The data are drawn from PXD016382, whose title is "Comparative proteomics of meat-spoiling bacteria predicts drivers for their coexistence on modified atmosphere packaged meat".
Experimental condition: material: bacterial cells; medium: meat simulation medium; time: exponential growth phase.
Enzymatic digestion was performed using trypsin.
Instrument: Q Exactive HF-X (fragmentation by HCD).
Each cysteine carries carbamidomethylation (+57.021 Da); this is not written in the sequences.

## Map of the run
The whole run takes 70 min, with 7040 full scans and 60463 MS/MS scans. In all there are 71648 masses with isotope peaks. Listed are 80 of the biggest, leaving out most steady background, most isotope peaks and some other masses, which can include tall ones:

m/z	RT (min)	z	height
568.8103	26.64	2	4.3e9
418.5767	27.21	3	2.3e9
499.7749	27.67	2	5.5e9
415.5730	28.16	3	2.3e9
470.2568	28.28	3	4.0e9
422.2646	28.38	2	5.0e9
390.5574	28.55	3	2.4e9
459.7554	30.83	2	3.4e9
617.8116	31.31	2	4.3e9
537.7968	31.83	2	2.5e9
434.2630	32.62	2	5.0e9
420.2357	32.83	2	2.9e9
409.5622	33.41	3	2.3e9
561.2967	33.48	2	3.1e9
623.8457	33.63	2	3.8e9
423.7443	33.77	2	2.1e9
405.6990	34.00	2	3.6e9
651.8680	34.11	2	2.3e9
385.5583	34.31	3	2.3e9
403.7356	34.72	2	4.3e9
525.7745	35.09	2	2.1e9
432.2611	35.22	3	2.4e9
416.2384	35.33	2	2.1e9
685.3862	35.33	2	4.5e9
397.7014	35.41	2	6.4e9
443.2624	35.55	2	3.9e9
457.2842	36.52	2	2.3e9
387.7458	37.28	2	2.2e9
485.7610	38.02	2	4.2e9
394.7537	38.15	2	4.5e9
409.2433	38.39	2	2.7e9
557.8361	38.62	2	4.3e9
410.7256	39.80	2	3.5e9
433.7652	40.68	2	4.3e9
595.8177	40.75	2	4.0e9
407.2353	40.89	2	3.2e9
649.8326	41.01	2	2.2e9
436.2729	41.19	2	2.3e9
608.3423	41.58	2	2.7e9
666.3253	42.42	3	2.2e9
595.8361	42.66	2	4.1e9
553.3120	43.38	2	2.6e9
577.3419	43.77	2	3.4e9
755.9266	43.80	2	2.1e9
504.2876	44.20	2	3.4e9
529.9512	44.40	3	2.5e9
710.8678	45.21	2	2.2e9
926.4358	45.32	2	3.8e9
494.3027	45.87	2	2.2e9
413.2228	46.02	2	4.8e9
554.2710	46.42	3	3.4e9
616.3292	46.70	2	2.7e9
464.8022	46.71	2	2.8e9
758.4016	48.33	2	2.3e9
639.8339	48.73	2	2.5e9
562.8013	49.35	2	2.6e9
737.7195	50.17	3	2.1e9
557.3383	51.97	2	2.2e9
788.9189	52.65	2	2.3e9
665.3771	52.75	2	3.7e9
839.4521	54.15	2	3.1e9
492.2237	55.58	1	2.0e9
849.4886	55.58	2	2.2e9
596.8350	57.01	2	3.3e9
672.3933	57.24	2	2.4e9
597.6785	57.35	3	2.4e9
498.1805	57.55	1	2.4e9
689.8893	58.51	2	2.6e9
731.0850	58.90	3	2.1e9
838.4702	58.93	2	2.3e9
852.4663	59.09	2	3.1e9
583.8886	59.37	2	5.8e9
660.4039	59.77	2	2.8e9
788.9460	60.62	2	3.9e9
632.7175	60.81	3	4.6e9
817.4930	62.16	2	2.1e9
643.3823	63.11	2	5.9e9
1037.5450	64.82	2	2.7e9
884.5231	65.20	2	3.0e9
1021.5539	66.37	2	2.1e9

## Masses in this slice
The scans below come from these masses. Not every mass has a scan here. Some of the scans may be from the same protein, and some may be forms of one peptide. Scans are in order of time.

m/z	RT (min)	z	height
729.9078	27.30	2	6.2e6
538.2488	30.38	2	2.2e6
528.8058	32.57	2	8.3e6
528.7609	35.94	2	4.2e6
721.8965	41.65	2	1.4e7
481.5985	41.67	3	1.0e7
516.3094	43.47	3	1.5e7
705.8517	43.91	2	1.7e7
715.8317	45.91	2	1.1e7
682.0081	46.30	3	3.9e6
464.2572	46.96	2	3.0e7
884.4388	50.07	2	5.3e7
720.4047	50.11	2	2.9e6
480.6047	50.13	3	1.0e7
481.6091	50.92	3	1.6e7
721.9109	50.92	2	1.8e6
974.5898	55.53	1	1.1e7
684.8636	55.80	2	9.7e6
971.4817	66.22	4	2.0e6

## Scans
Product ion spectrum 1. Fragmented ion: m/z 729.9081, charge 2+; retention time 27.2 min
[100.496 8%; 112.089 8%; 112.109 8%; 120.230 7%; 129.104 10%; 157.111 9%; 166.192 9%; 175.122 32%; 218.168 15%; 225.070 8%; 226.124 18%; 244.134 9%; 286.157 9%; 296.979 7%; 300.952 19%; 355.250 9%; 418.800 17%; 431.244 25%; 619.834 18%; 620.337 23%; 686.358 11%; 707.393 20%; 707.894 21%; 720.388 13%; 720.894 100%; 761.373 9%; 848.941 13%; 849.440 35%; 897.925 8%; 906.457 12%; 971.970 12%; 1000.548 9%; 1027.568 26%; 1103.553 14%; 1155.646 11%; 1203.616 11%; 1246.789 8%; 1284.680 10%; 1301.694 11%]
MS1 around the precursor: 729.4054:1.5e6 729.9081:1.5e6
Matched peaks: 112.089 is immonium R-NH3; 157.111 is y1-H2O; 175.122 is y1; 286.157 is y2-NH3; 355.250 is b3; 431.244 is y3; 720.388 is p-H2O^2; 720.894 is p-NH3^2; 761.373 is y7; 1027.568 is b10; 1103.553 is y10; 1155.646 is b11; 1284.680 is y12-NH3; 1301.694 is y12
Call: RVVTQLSGGEQQR selected as M+1
Match confidence: moderate, 75%
Runners-up: other - very low, 25%
From: ABC transporter ATP-binding protein (yclH, A0A1D2LP82), if the peptide is right

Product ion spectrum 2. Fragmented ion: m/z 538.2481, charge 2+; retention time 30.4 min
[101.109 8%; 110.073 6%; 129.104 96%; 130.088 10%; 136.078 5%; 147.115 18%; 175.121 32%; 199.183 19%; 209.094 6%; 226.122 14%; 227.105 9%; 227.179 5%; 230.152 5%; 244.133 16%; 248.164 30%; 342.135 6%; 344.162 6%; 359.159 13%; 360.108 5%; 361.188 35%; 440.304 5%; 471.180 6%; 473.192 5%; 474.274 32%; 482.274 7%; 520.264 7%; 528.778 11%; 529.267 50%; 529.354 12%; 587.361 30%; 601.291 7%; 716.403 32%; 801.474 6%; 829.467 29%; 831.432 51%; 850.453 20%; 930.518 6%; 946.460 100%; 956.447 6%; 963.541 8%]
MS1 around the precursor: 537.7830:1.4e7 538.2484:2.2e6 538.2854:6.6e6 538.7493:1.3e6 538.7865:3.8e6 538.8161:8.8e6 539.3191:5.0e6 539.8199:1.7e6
Matched peaks: no ion series assigned
Call: not identified

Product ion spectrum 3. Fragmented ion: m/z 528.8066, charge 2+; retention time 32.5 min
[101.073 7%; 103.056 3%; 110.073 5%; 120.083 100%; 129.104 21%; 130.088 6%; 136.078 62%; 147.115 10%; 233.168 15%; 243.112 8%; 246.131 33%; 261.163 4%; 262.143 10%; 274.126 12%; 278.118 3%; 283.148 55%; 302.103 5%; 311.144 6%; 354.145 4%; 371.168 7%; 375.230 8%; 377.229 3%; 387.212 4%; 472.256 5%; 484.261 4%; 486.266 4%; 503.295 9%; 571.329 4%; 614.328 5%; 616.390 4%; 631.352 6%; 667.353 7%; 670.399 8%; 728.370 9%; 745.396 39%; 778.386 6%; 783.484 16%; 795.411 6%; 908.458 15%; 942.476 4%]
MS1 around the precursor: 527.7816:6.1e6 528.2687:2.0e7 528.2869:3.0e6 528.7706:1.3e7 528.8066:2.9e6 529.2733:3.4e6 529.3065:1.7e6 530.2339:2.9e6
Matched peaks: 110.073 is immonium H; 129.104 is y1-H2O; 130.088 is y1-NH3; 147.115 is y1; 246.131 is a2; 274.126 is b2; 387.212 is b3; 472.256 is y4; 571.329 is y5; 670.399 is y6; 783.484 is y7
Call: CIIVVTHSK
Match confidence: very high, 99%
From: ABC transporter ATP-binding protein (yclH, A0A1D2LP82)
Likely co-fragmented peptide: FYNQQLDK (2+, m/z 528.27): 262.143 is y2; 311.144 is b2; 375.230 is y3; 631.352 is y5; 745.396 is y6; 908.458 is y7

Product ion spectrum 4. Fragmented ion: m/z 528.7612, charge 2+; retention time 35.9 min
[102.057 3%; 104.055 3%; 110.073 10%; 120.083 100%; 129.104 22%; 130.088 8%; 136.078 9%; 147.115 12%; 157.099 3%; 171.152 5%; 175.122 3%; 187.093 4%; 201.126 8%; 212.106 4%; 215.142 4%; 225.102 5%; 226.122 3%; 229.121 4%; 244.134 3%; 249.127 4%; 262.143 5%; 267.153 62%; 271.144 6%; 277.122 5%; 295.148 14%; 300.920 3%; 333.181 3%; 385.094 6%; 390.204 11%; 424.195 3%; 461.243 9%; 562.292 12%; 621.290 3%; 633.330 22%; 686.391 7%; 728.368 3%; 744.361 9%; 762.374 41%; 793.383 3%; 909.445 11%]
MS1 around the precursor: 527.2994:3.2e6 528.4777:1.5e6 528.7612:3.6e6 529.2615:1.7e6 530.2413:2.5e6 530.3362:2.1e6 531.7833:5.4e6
Matched peaks: 102.057 is immonium E; 120.083 is immonium F; 129.104 is y1-H2O; 130.088 is y1-NH3; 147.115 is y1; 244.134 is y2-H2O; 249.127 is internal FE-CO; 262.143 is y2; 267.153 is a2; 277.122 is internal FE; 295.148 is b2; 333.181 is y3; 390.204 is y4; 424.195 is b3; 461.243 is y5; 562.292 is y6; 633.330 is y7; 744.361 is y8-H2O; 762.374 is y8; 909.445 is y9
Call: FFEATAGADK
Match confidence: very high, 99%
From: LemA family protein (lemA, A0A1D2KQS5)

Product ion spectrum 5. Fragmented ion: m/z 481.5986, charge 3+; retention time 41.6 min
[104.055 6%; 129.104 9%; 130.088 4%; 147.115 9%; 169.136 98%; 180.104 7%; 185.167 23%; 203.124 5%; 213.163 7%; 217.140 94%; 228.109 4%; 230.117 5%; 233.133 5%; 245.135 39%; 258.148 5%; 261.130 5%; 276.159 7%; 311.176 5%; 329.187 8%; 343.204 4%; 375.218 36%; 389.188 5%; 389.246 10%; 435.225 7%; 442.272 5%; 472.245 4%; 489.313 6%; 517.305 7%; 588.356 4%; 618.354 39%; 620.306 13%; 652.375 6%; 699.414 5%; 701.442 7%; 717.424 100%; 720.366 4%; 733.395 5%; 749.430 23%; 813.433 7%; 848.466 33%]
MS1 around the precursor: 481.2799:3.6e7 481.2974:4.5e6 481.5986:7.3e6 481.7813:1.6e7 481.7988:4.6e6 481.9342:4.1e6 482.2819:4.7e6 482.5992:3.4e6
Matched peaks: 130.088 is y1-NH3; 147.115 is y1; 435.225 is y5; 620.306 is y7; 733.395 is y8
Call: GKFYTILGQSGSGK
Match confidence: high, 90%
From: ABC transporter ATP-binding protein (yclH, A0A1D2LP82)

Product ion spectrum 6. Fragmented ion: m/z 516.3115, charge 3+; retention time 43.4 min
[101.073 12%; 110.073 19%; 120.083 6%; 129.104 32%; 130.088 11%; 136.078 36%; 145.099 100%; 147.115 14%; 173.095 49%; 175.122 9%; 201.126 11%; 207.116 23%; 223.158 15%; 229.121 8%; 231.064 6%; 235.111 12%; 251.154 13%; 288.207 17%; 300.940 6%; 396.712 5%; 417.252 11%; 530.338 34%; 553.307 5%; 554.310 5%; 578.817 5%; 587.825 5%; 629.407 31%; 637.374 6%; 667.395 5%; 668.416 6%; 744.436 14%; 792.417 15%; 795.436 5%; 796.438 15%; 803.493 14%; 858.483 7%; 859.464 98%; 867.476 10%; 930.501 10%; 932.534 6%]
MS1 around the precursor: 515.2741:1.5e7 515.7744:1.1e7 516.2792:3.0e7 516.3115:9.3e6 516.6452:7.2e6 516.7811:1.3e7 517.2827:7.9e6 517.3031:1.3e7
Matched peaks: 110.073 is immonium H; 129.104 is y1-H2O; 130.088 is y1-NH3; 147.115 is y1; 223.158 is a2; 251.154 is b2; 578.817 is b11-H2O^2; 587.825 is b11^2; 637.374 is b6; 668.416 is y6
Call: HIITTAIEHSAILK
Match confidence: high, 90%
From: cysteine desulfurase (CNY62_09945, A0A1D2JWW4)
Likely co-fragmented peptide: TANDVLEIR (2+, m/z 515.79): 173.095 is b2; 175.122 is y1; 288.207 is y2; 417.252 is y3; 530.338 is y4; 629.407 is y5; 744.436 is y6; 858.483 is y7

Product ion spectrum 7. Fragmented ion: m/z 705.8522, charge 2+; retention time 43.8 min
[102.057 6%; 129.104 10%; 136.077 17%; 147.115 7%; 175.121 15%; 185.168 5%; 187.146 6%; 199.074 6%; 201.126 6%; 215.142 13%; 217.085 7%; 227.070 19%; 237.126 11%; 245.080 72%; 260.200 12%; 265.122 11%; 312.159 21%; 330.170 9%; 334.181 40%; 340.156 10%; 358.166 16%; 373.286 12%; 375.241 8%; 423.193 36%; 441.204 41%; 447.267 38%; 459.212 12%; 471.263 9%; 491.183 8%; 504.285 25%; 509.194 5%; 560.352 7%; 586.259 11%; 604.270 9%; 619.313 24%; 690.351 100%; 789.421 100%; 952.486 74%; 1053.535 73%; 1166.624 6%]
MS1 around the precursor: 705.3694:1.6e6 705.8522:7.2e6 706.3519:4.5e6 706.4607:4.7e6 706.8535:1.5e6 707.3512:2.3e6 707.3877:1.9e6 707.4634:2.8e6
Matched peaks: 102.057 is a1; 136.077 is immonium Y; 175.121 is y1; 187.146 is internal IT-CO; 201.126 is internal TV; 215.142 is internal IT; 217.085 is a2; 227.070 is b2-H2O; 237.126 is internal TY-CO; 245.080 is b2; 265.122 is internal TY; 330.170 is a3; 334.181 is internal YVA; 340.156 is b3-H2O; 358.166 is b3; 375.241 is y3; 441.204 is b4-H2O; 459.212 is b4; 504.285 is y4; 604.270 is b5-H2O; 619.313 is y5; 690.351 is y6; 789.421 is y7; 952.486 is y8; 1053.535 is y9; 1166.624 is y10
Call: EDITYVADETVR
Match confidence: very high, 99%
From: cysteine desulfurase (CNY62_09945, A0A1D2JWW4)

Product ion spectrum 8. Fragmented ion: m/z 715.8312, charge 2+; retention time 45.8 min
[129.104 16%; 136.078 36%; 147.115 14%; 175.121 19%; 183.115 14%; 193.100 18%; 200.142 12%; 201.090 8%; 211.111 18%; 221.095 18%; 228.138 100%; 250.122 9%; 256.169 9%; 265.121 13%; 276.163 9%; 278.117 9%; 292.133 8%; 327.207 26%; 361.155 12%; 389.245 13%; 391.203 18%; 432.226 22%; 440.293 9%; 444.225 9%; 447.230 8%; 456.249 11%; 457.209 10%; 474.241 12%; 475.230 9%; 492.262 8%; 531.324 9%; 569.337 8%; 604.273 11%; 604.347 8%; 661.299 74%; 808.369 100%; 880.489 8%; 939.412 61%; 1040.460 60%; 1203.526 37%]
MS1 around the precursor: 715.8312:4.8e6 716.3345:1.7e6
Matched peaks: 136.078 is immonium Y; 175.121 is y1; 200.142 is a2; 211.111 is b2-NH3; 228.138 is b2; 250.122 is internal NY-CO; 265.121 is internal YT; 278.117 is internal NY; 391.203 is b3; 432.226 is y3; 474.241 is b4-H2O; 475.230 is b4-NH3; 604.273 is y5; 661.299 is y6; 808.369 is y7; 939.412 is y8; 1040.460 is y9; 1203.526 is y10
Call: LNYTMFGGDQER
Match confidence: very high, 99%
From: cysteine desulfurase (CNY62_09945, A0A1D2JWW4)

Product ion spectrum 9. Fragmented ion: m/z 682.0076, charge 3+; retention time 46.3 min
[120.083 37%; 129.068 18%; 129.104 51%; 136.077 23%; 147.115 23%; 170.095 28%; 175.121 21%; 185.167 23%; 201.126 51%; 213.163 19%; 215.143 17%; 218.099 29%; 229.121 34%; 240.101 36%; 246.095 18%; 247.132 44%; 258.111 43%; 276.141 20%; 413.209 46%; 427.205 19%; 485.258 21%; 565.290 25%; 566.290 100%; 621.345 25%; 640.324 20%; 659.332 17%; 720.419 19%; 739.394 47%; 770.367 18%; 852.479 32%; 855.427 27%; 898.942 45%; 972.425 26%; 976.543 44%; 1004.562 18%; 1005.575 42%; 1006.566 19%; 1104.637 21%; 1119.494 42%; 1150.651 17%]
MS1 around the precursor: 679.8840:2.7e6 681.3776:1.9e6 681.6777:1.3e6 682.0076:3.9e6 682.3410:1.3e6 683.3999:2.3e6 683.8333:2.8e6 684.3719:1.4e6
Matched peaks: 120.083 is immonium F; 229.121 is y2-H2O; 247.132 is y2; 276.141 is b2; 427.205 is b7-H2O^2; 659.332 is y6; 770.367 is b6; 898.942 is b17^2
Call: M(ox)KFFEATAGADKAPTVDLD selected as M+1
Match confidence: low, 60%
Runners-up: other - low, 40%
From: LemA family protein (lemA, A0A1D2KQS5), if the peptide is right

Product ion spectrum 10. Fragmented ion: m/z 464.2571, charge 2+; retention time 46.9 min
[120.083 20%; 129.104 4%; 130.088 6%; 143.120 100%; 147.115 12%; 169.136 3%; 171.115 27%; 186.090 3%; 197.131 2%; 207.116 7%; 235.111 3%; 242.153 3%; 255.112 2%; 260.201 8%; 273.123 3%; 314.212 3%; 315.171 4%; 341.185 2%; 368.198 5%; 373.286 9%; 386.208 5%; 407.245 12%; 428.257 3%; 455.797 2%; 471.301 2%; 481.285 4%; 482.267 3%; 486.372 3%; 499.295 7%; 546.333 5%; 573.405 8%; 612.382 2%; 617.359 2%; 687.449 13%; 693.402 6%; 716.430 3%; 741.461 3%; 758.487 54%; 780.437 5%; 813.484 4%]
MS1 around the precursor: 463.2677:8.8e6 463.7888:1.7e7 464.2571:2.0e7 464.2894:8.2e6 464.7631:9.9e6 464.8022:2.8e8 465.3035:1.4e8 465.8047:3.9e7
Matched peaks: 120.083 is immonium F; 129.104 is y1-H2O; 130.088 is y1-NH3; 147.115 is y1; 207.116 is a2; 235.111 is b2; 471.301 is y5-H2O; 546.333 is y6; 693.402 is y7; 780.437 is y8
Call: FSFGAGLTK
Match confidence: very high, 98%
From: cysteine desulfurase (CNY62_09945, A0A1D2JWW4)

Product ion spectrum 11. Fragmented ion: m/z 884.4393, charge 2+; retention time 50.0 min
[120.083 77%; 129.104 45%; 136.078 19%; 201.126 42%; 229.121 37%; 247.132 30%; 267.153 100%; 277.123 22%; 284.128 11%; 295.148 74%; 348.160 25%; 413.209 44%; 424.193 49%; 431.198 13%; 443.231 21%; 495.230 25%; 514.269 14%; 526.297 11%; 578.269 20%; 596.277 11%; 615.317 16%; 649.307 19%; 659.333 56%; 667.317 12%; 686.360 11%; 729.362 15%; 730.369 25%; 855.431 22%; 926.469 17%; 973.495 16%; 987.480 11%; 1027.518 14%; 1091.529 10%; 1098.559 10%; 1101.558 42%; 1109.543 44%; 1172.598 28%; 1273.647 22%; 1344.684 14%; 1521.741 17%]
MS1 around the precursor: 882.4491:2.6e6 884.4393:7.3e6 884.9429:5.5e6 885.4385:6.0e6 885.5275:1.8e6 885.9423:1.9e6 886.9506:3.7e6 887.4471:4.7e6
Against scan 4, this peptide measures about 711.36 Da heavier. Recurring here: scan 4's b2 and b3. Shifted by that mass: scan 4's y2 to 973.495 (y9 here), y4 to 1101.558 (y11 here), y5 to 1172.598 (y12 here), y6 to 1273.647 (y13 here), y7 to 1344.684 (y14 here).
Matched peaks: 120.083 is immonium F; 201.126 is internal TV; 229.121 is y2-H2O; 247.132 is y2; 267.153 is a2; 277.123 is internal FE; 295.148 is b2; 348.160 is internal FEA; 413.209 is internal PTVD; 424.193 is b3; 495.230 is b4; 526.297 is internal PTVDL; 578.269 is b5-H2O; 596.277 is b5; 649.307 is b6-H2O; 659.333 is y6; 667.317 is b6; 730.369 is y7; 973.495 is y9; 1091.529 is b11-H2O; 1101.558 is y11; 1109.543 is b11; 1172.598 is y12; 1273.647 is y13; 1344.684 is y14; 1521.741 is b15
Call: FFEATAGADKAPTVDLD
Match confidence: very high, 99%
From: LemA family protein (lemA, A0A1D2KQS5)

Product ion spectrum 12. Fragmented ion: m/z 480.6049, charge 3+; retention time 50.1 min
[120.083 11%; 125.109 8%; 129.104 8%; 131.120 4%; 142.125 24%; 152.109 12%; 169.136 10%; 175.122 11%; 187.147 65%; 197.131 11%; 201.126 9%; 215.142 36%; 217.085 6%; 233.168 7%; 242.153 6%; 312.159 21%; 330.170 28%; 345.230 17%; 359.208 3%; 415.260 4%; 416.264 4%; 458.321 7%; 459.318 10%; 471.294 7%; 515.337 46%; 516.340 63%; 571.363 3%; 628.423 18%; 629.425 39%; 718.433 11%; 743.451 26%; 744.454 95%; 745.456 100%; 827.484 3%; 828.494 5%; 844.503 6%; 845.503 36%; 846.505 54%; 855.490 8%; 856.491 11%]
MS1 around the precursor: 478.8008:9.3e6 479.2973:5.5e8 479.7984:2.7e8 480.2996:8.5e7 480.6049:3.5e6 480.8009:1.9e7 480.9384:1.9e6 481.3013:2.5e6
Matched peaks: 120.083 is immonium F; 233.168 is a2
Call: FILKDTDLAFEK
Match confidence: low, 60%
Runners-up: other - low, 40%
From: ABC transporter ATP-binding protein (yclH, A0A1D2LP82), if the peptide is right

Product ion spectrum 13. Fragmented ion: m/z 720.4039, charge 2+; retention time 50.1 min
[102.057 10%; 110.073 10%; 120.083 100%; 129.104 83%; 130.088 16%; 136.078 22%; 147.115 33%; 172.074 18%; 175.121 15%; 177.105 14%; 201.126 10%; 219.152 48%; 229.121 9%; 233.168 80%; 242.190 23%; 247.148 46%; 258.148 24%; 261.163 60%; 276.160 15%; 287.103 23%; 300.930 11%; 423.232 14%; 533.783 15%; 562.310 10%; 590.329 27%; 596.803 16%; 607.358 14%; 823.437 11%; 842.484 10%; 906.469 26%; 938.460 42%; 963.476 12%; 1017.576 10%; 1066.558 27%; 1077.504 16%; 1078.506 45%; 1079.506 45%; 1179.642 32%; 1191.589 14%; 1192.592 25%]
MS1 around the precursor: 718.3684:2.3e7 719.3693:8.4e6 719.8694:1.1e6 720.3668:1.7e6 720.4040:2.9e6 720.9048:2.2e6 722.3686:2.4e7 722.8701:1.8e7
Matched peaks: 102.057 is immonium E; 120.083 is immonium F; 129.104 is y1-H2O; 130.088 is y1-NH3; 147.115 is y1; 201.126 is internal DL-CO; 229.121 is internal DL; 233.168 is a2; 242.190 is internal LK; 258.148 is y2-H2O; 261.163 is b2; 276.160 is y2; 423.232 is y3; 533.783 is y9^2; 590.329 is y5-NH3; 607.358 is y5; 823.437 is y7; 938.460 is y8; 1017.576 is b9; 1066.558 is y9; 1179.642 is y10
Call: FILKDTDLAFEK
Match confidence: very high, 99%
From: ABC transporter ATP-binding protein (yclH, A0A1D2LP82)

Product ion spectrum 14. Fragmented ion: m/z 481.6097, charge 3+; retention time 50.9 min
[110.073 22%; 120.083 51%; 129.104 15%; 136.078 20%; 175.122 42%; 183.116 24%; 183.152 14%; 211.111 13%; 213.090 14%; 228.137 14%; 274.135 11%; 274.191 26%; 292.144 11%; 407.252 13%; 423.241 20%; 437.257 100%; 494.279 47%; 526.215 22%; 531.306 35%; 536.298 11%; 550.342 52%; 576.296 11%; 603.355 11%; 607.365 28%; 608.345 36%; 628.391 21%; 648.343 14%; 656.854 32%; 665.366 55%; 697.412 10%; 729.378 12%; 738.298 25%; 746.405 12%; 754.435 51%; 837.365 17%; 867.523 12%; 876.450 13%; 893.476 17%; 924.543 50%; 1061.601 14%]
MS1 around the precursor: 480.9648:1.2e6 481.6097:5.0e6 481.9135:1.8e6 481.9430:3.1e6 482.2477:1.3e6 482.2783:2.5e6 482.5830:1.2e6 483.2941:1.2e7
Matched peaks: 110.073 is immonium H; 120.083 is immonium F; 136.078 is immonium Y; 175.122 is y1; 211.111 is b2-NH3; 228.137 is b2; 274.191 is y2; 292.144 is internal GPH; 437.257 is y3; 531.306 is y9^2; 550.342 is y4; 576.296 is b6; 608.345 is y11^2; 656.854 is y12-NH3^2; 665.366 is y12^2; 697.412 is y5; 729.378 is b8-NH3; 746.405 is b8; 754.435 is y6; 867.523 is y7; 876.450 is b9-NH3; 893.476 is b9; 924.543 is y8; 1061.601 is y9
Call: LNGPHGIGFLYVR
Match confidence: very high, 99%
From: cysteine desulfurase (CNY62_09945, A0A1D2JWW4)

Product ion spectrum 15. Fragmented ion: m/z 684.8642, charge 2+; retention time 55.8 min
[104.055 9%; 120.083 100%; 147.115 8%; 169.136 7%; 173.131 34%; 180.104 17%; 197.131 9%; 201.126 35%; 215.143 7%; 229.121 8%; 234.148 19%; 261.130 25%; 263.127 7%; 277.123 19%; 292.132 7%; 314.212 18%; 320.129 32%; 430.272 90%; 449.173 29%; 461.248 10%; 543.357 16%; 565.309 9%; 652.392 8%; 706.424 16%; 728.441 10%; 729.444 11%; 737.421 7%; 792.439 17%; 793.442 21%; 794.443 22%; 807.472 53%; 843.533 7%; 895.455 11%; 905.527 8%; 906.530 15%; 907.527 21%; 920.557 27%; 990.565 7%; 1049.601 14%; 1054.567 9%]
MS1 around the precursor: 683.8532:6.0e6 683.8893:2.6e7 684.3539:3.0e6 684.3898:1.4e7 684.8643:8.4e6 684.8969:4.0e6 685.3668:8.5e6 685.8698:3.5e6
Matched peaks: 120.083 is immonium F; 147.115 is y1; 169.136 is internal PV-CO; 197.131 is internal PV; 215.143 is internal IT; 234.148 is y2; 277.123 is internal FE; 292.132 is a3; 320.129 is b3; 430.272 is y4; 449.173 is b4; 543.357 is y5; 706.424 is y6; 807.472 is y7; 920.557 is y8; 1049.601 is y9
Call: DGFEITYLPVSK
Match confidence: very high, 99%
From: cysteine desulfurase (CNY62_09945, A0A1D2JWW4)
Likely co-fragmented peptide: SILM(ox)LGGIGTM(ox)LK (2+, m/z 683.39): 201.126 is b2; 314.212 is b3; 461.248 is b4; 565.309 is y5; 792.439 is y8; 905.527 is y9

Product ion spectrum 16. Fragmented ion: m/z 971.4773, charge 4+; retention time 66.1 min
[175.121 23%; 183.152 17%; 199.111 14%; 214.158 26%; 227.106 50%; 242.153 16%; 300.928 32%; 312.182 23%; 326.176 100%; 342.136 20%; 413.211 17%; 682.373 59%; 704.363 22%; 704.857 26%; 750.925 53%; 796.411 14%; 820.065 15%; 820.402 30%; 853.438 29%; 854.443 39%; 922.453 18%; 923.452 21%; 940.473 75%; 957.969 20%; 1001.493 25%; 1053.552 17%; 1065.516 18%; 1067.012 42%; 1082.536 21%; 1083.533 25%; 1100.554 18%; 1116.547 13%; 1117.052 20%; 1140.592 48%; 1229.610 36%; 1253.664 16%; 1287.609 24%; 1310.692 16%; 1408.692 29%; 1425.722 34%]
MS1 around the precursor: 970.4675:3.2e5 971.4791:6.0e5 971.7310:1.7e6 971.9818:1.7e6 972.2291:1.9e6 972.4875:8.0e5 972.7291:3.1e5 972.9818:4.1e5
Matched peaks: 175.121 is y1; 199.111 is internal PE-CO; 214.158 is a2; 227.106 is internal PE; 242.153 is b2; 312.182 is y2; 326.176 is internal PID; 342.136 is internal DPE; 413.211 is internal SPID; 682.373 is y6; 704.363 is b13-H2O^2; 704.857 is b13-NH3^2; 796.411 is y7; 820.065 is y23^3; 820.402 is y23^3 isotope; 853.438 is y8; 922.453 is y17^2; 923.452 is y9-NH3; 940.473 is y9; 957.969 is y18^2; 1001.493 is y19^2; 1053.552 is y10; 1067.012 is y20^2; 1082.536 is b10-H2O; 1083.533 is b10-NH3; 1100.554 is b10; 1116.547 is y21^2; 1117.052 is y21^2 isotope; 1140.592 is y11; 1310.692 is b12; 1408.692 is b13-NH3; 1425.722 is b13
Call: QLYIDHAATSPIDPEVMSAMVDNMLSISGNPSSVHR
Match confidence: very high, 99%
From: cysteine desulfurase (CNY62_09945, A0A1D2JWW4)

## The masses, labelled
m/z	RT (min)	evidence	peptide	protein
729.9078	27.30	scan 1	RVVTQLSGGEQQR selected as M+1 (uncertain)	yclH, if the peptide is right
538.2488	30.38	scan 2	unlabelled	-
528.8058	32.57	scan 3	CIIVVTHSK	yclH
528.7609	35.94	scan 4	FFEATAGADK	lemA
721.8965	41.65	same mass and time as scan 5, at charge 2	GKFYTILGQSGSGK	yclH
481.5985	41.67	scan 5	GKFYTILGQSGSGK	yclH
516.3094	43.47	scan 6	HIITTAIEHSAILK	cysteine desulfurase (A0A1D2JWW4)
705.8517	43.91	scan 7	EDITYVADETVR	cysteine desulfurase (A0A1D2JWW4)
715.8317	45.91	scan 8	LNYTMFGGDQER	cysteine desulfurase (A0A1D2JWW4)
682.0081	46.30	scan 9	M(ox)KFFEATAGADKAPTVDLD selected as M+1 (uncertain)	lemA, if the peptide is right
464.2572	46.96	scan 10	FSFGAGLTK	cysteine desulfurase (A0A1D2JWW4)
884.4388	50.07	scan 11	FFEATAGADKAPTVDLD	lemA
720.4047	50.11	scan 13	FILKDTDLAFEK	yclH
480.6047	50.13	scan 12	FILKDTDLAFEK (uncertain)	yclH, if the peptide is right
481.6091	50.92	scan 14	LNGPHGIGFLYVR	cysteine desulfurase (A0A1D2JWW4)
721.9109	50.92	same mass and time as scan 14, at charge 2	LNGPHGIGFLYVR	cysteine desulfurase (A0A1D2JWW4)
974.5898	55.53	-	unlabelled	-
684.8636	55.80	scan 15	DGFEITYLPVSK	cysteine desulfurase (A0A1D2JWW4)
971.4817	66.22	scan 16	QLYIDHAATSPIDPEVMSAMVDNMLSISGNPSSVHR	cysteine desulfurase (A0A1D2JWW4)

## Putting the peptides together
- Scans 3, 5 and 13: 3 peptides of ABC transporter ATP-binding protein (yclH, A0A1D2LP82). These scans cover residues 21-46 and 195-203 of its 224 residues. Scans 1 and 12 may belong here too.
- Scans 4 and 11: 2 peptides of LemA family protein (lemA, A0A1D2KQS5). These scans cover residues 172-188 of its 188 residues. Scan 9 may belong here too.
- Scans 6, 7, 8, 10, 14, 15 and 16: 7 peptides of cysteine desulfurase (CNY62_09945, A0A1D2JWW4). These scans cover residues 3-38, 92-105, 113-124, 203-215, 220-231 and 353-373 of its 380 residues.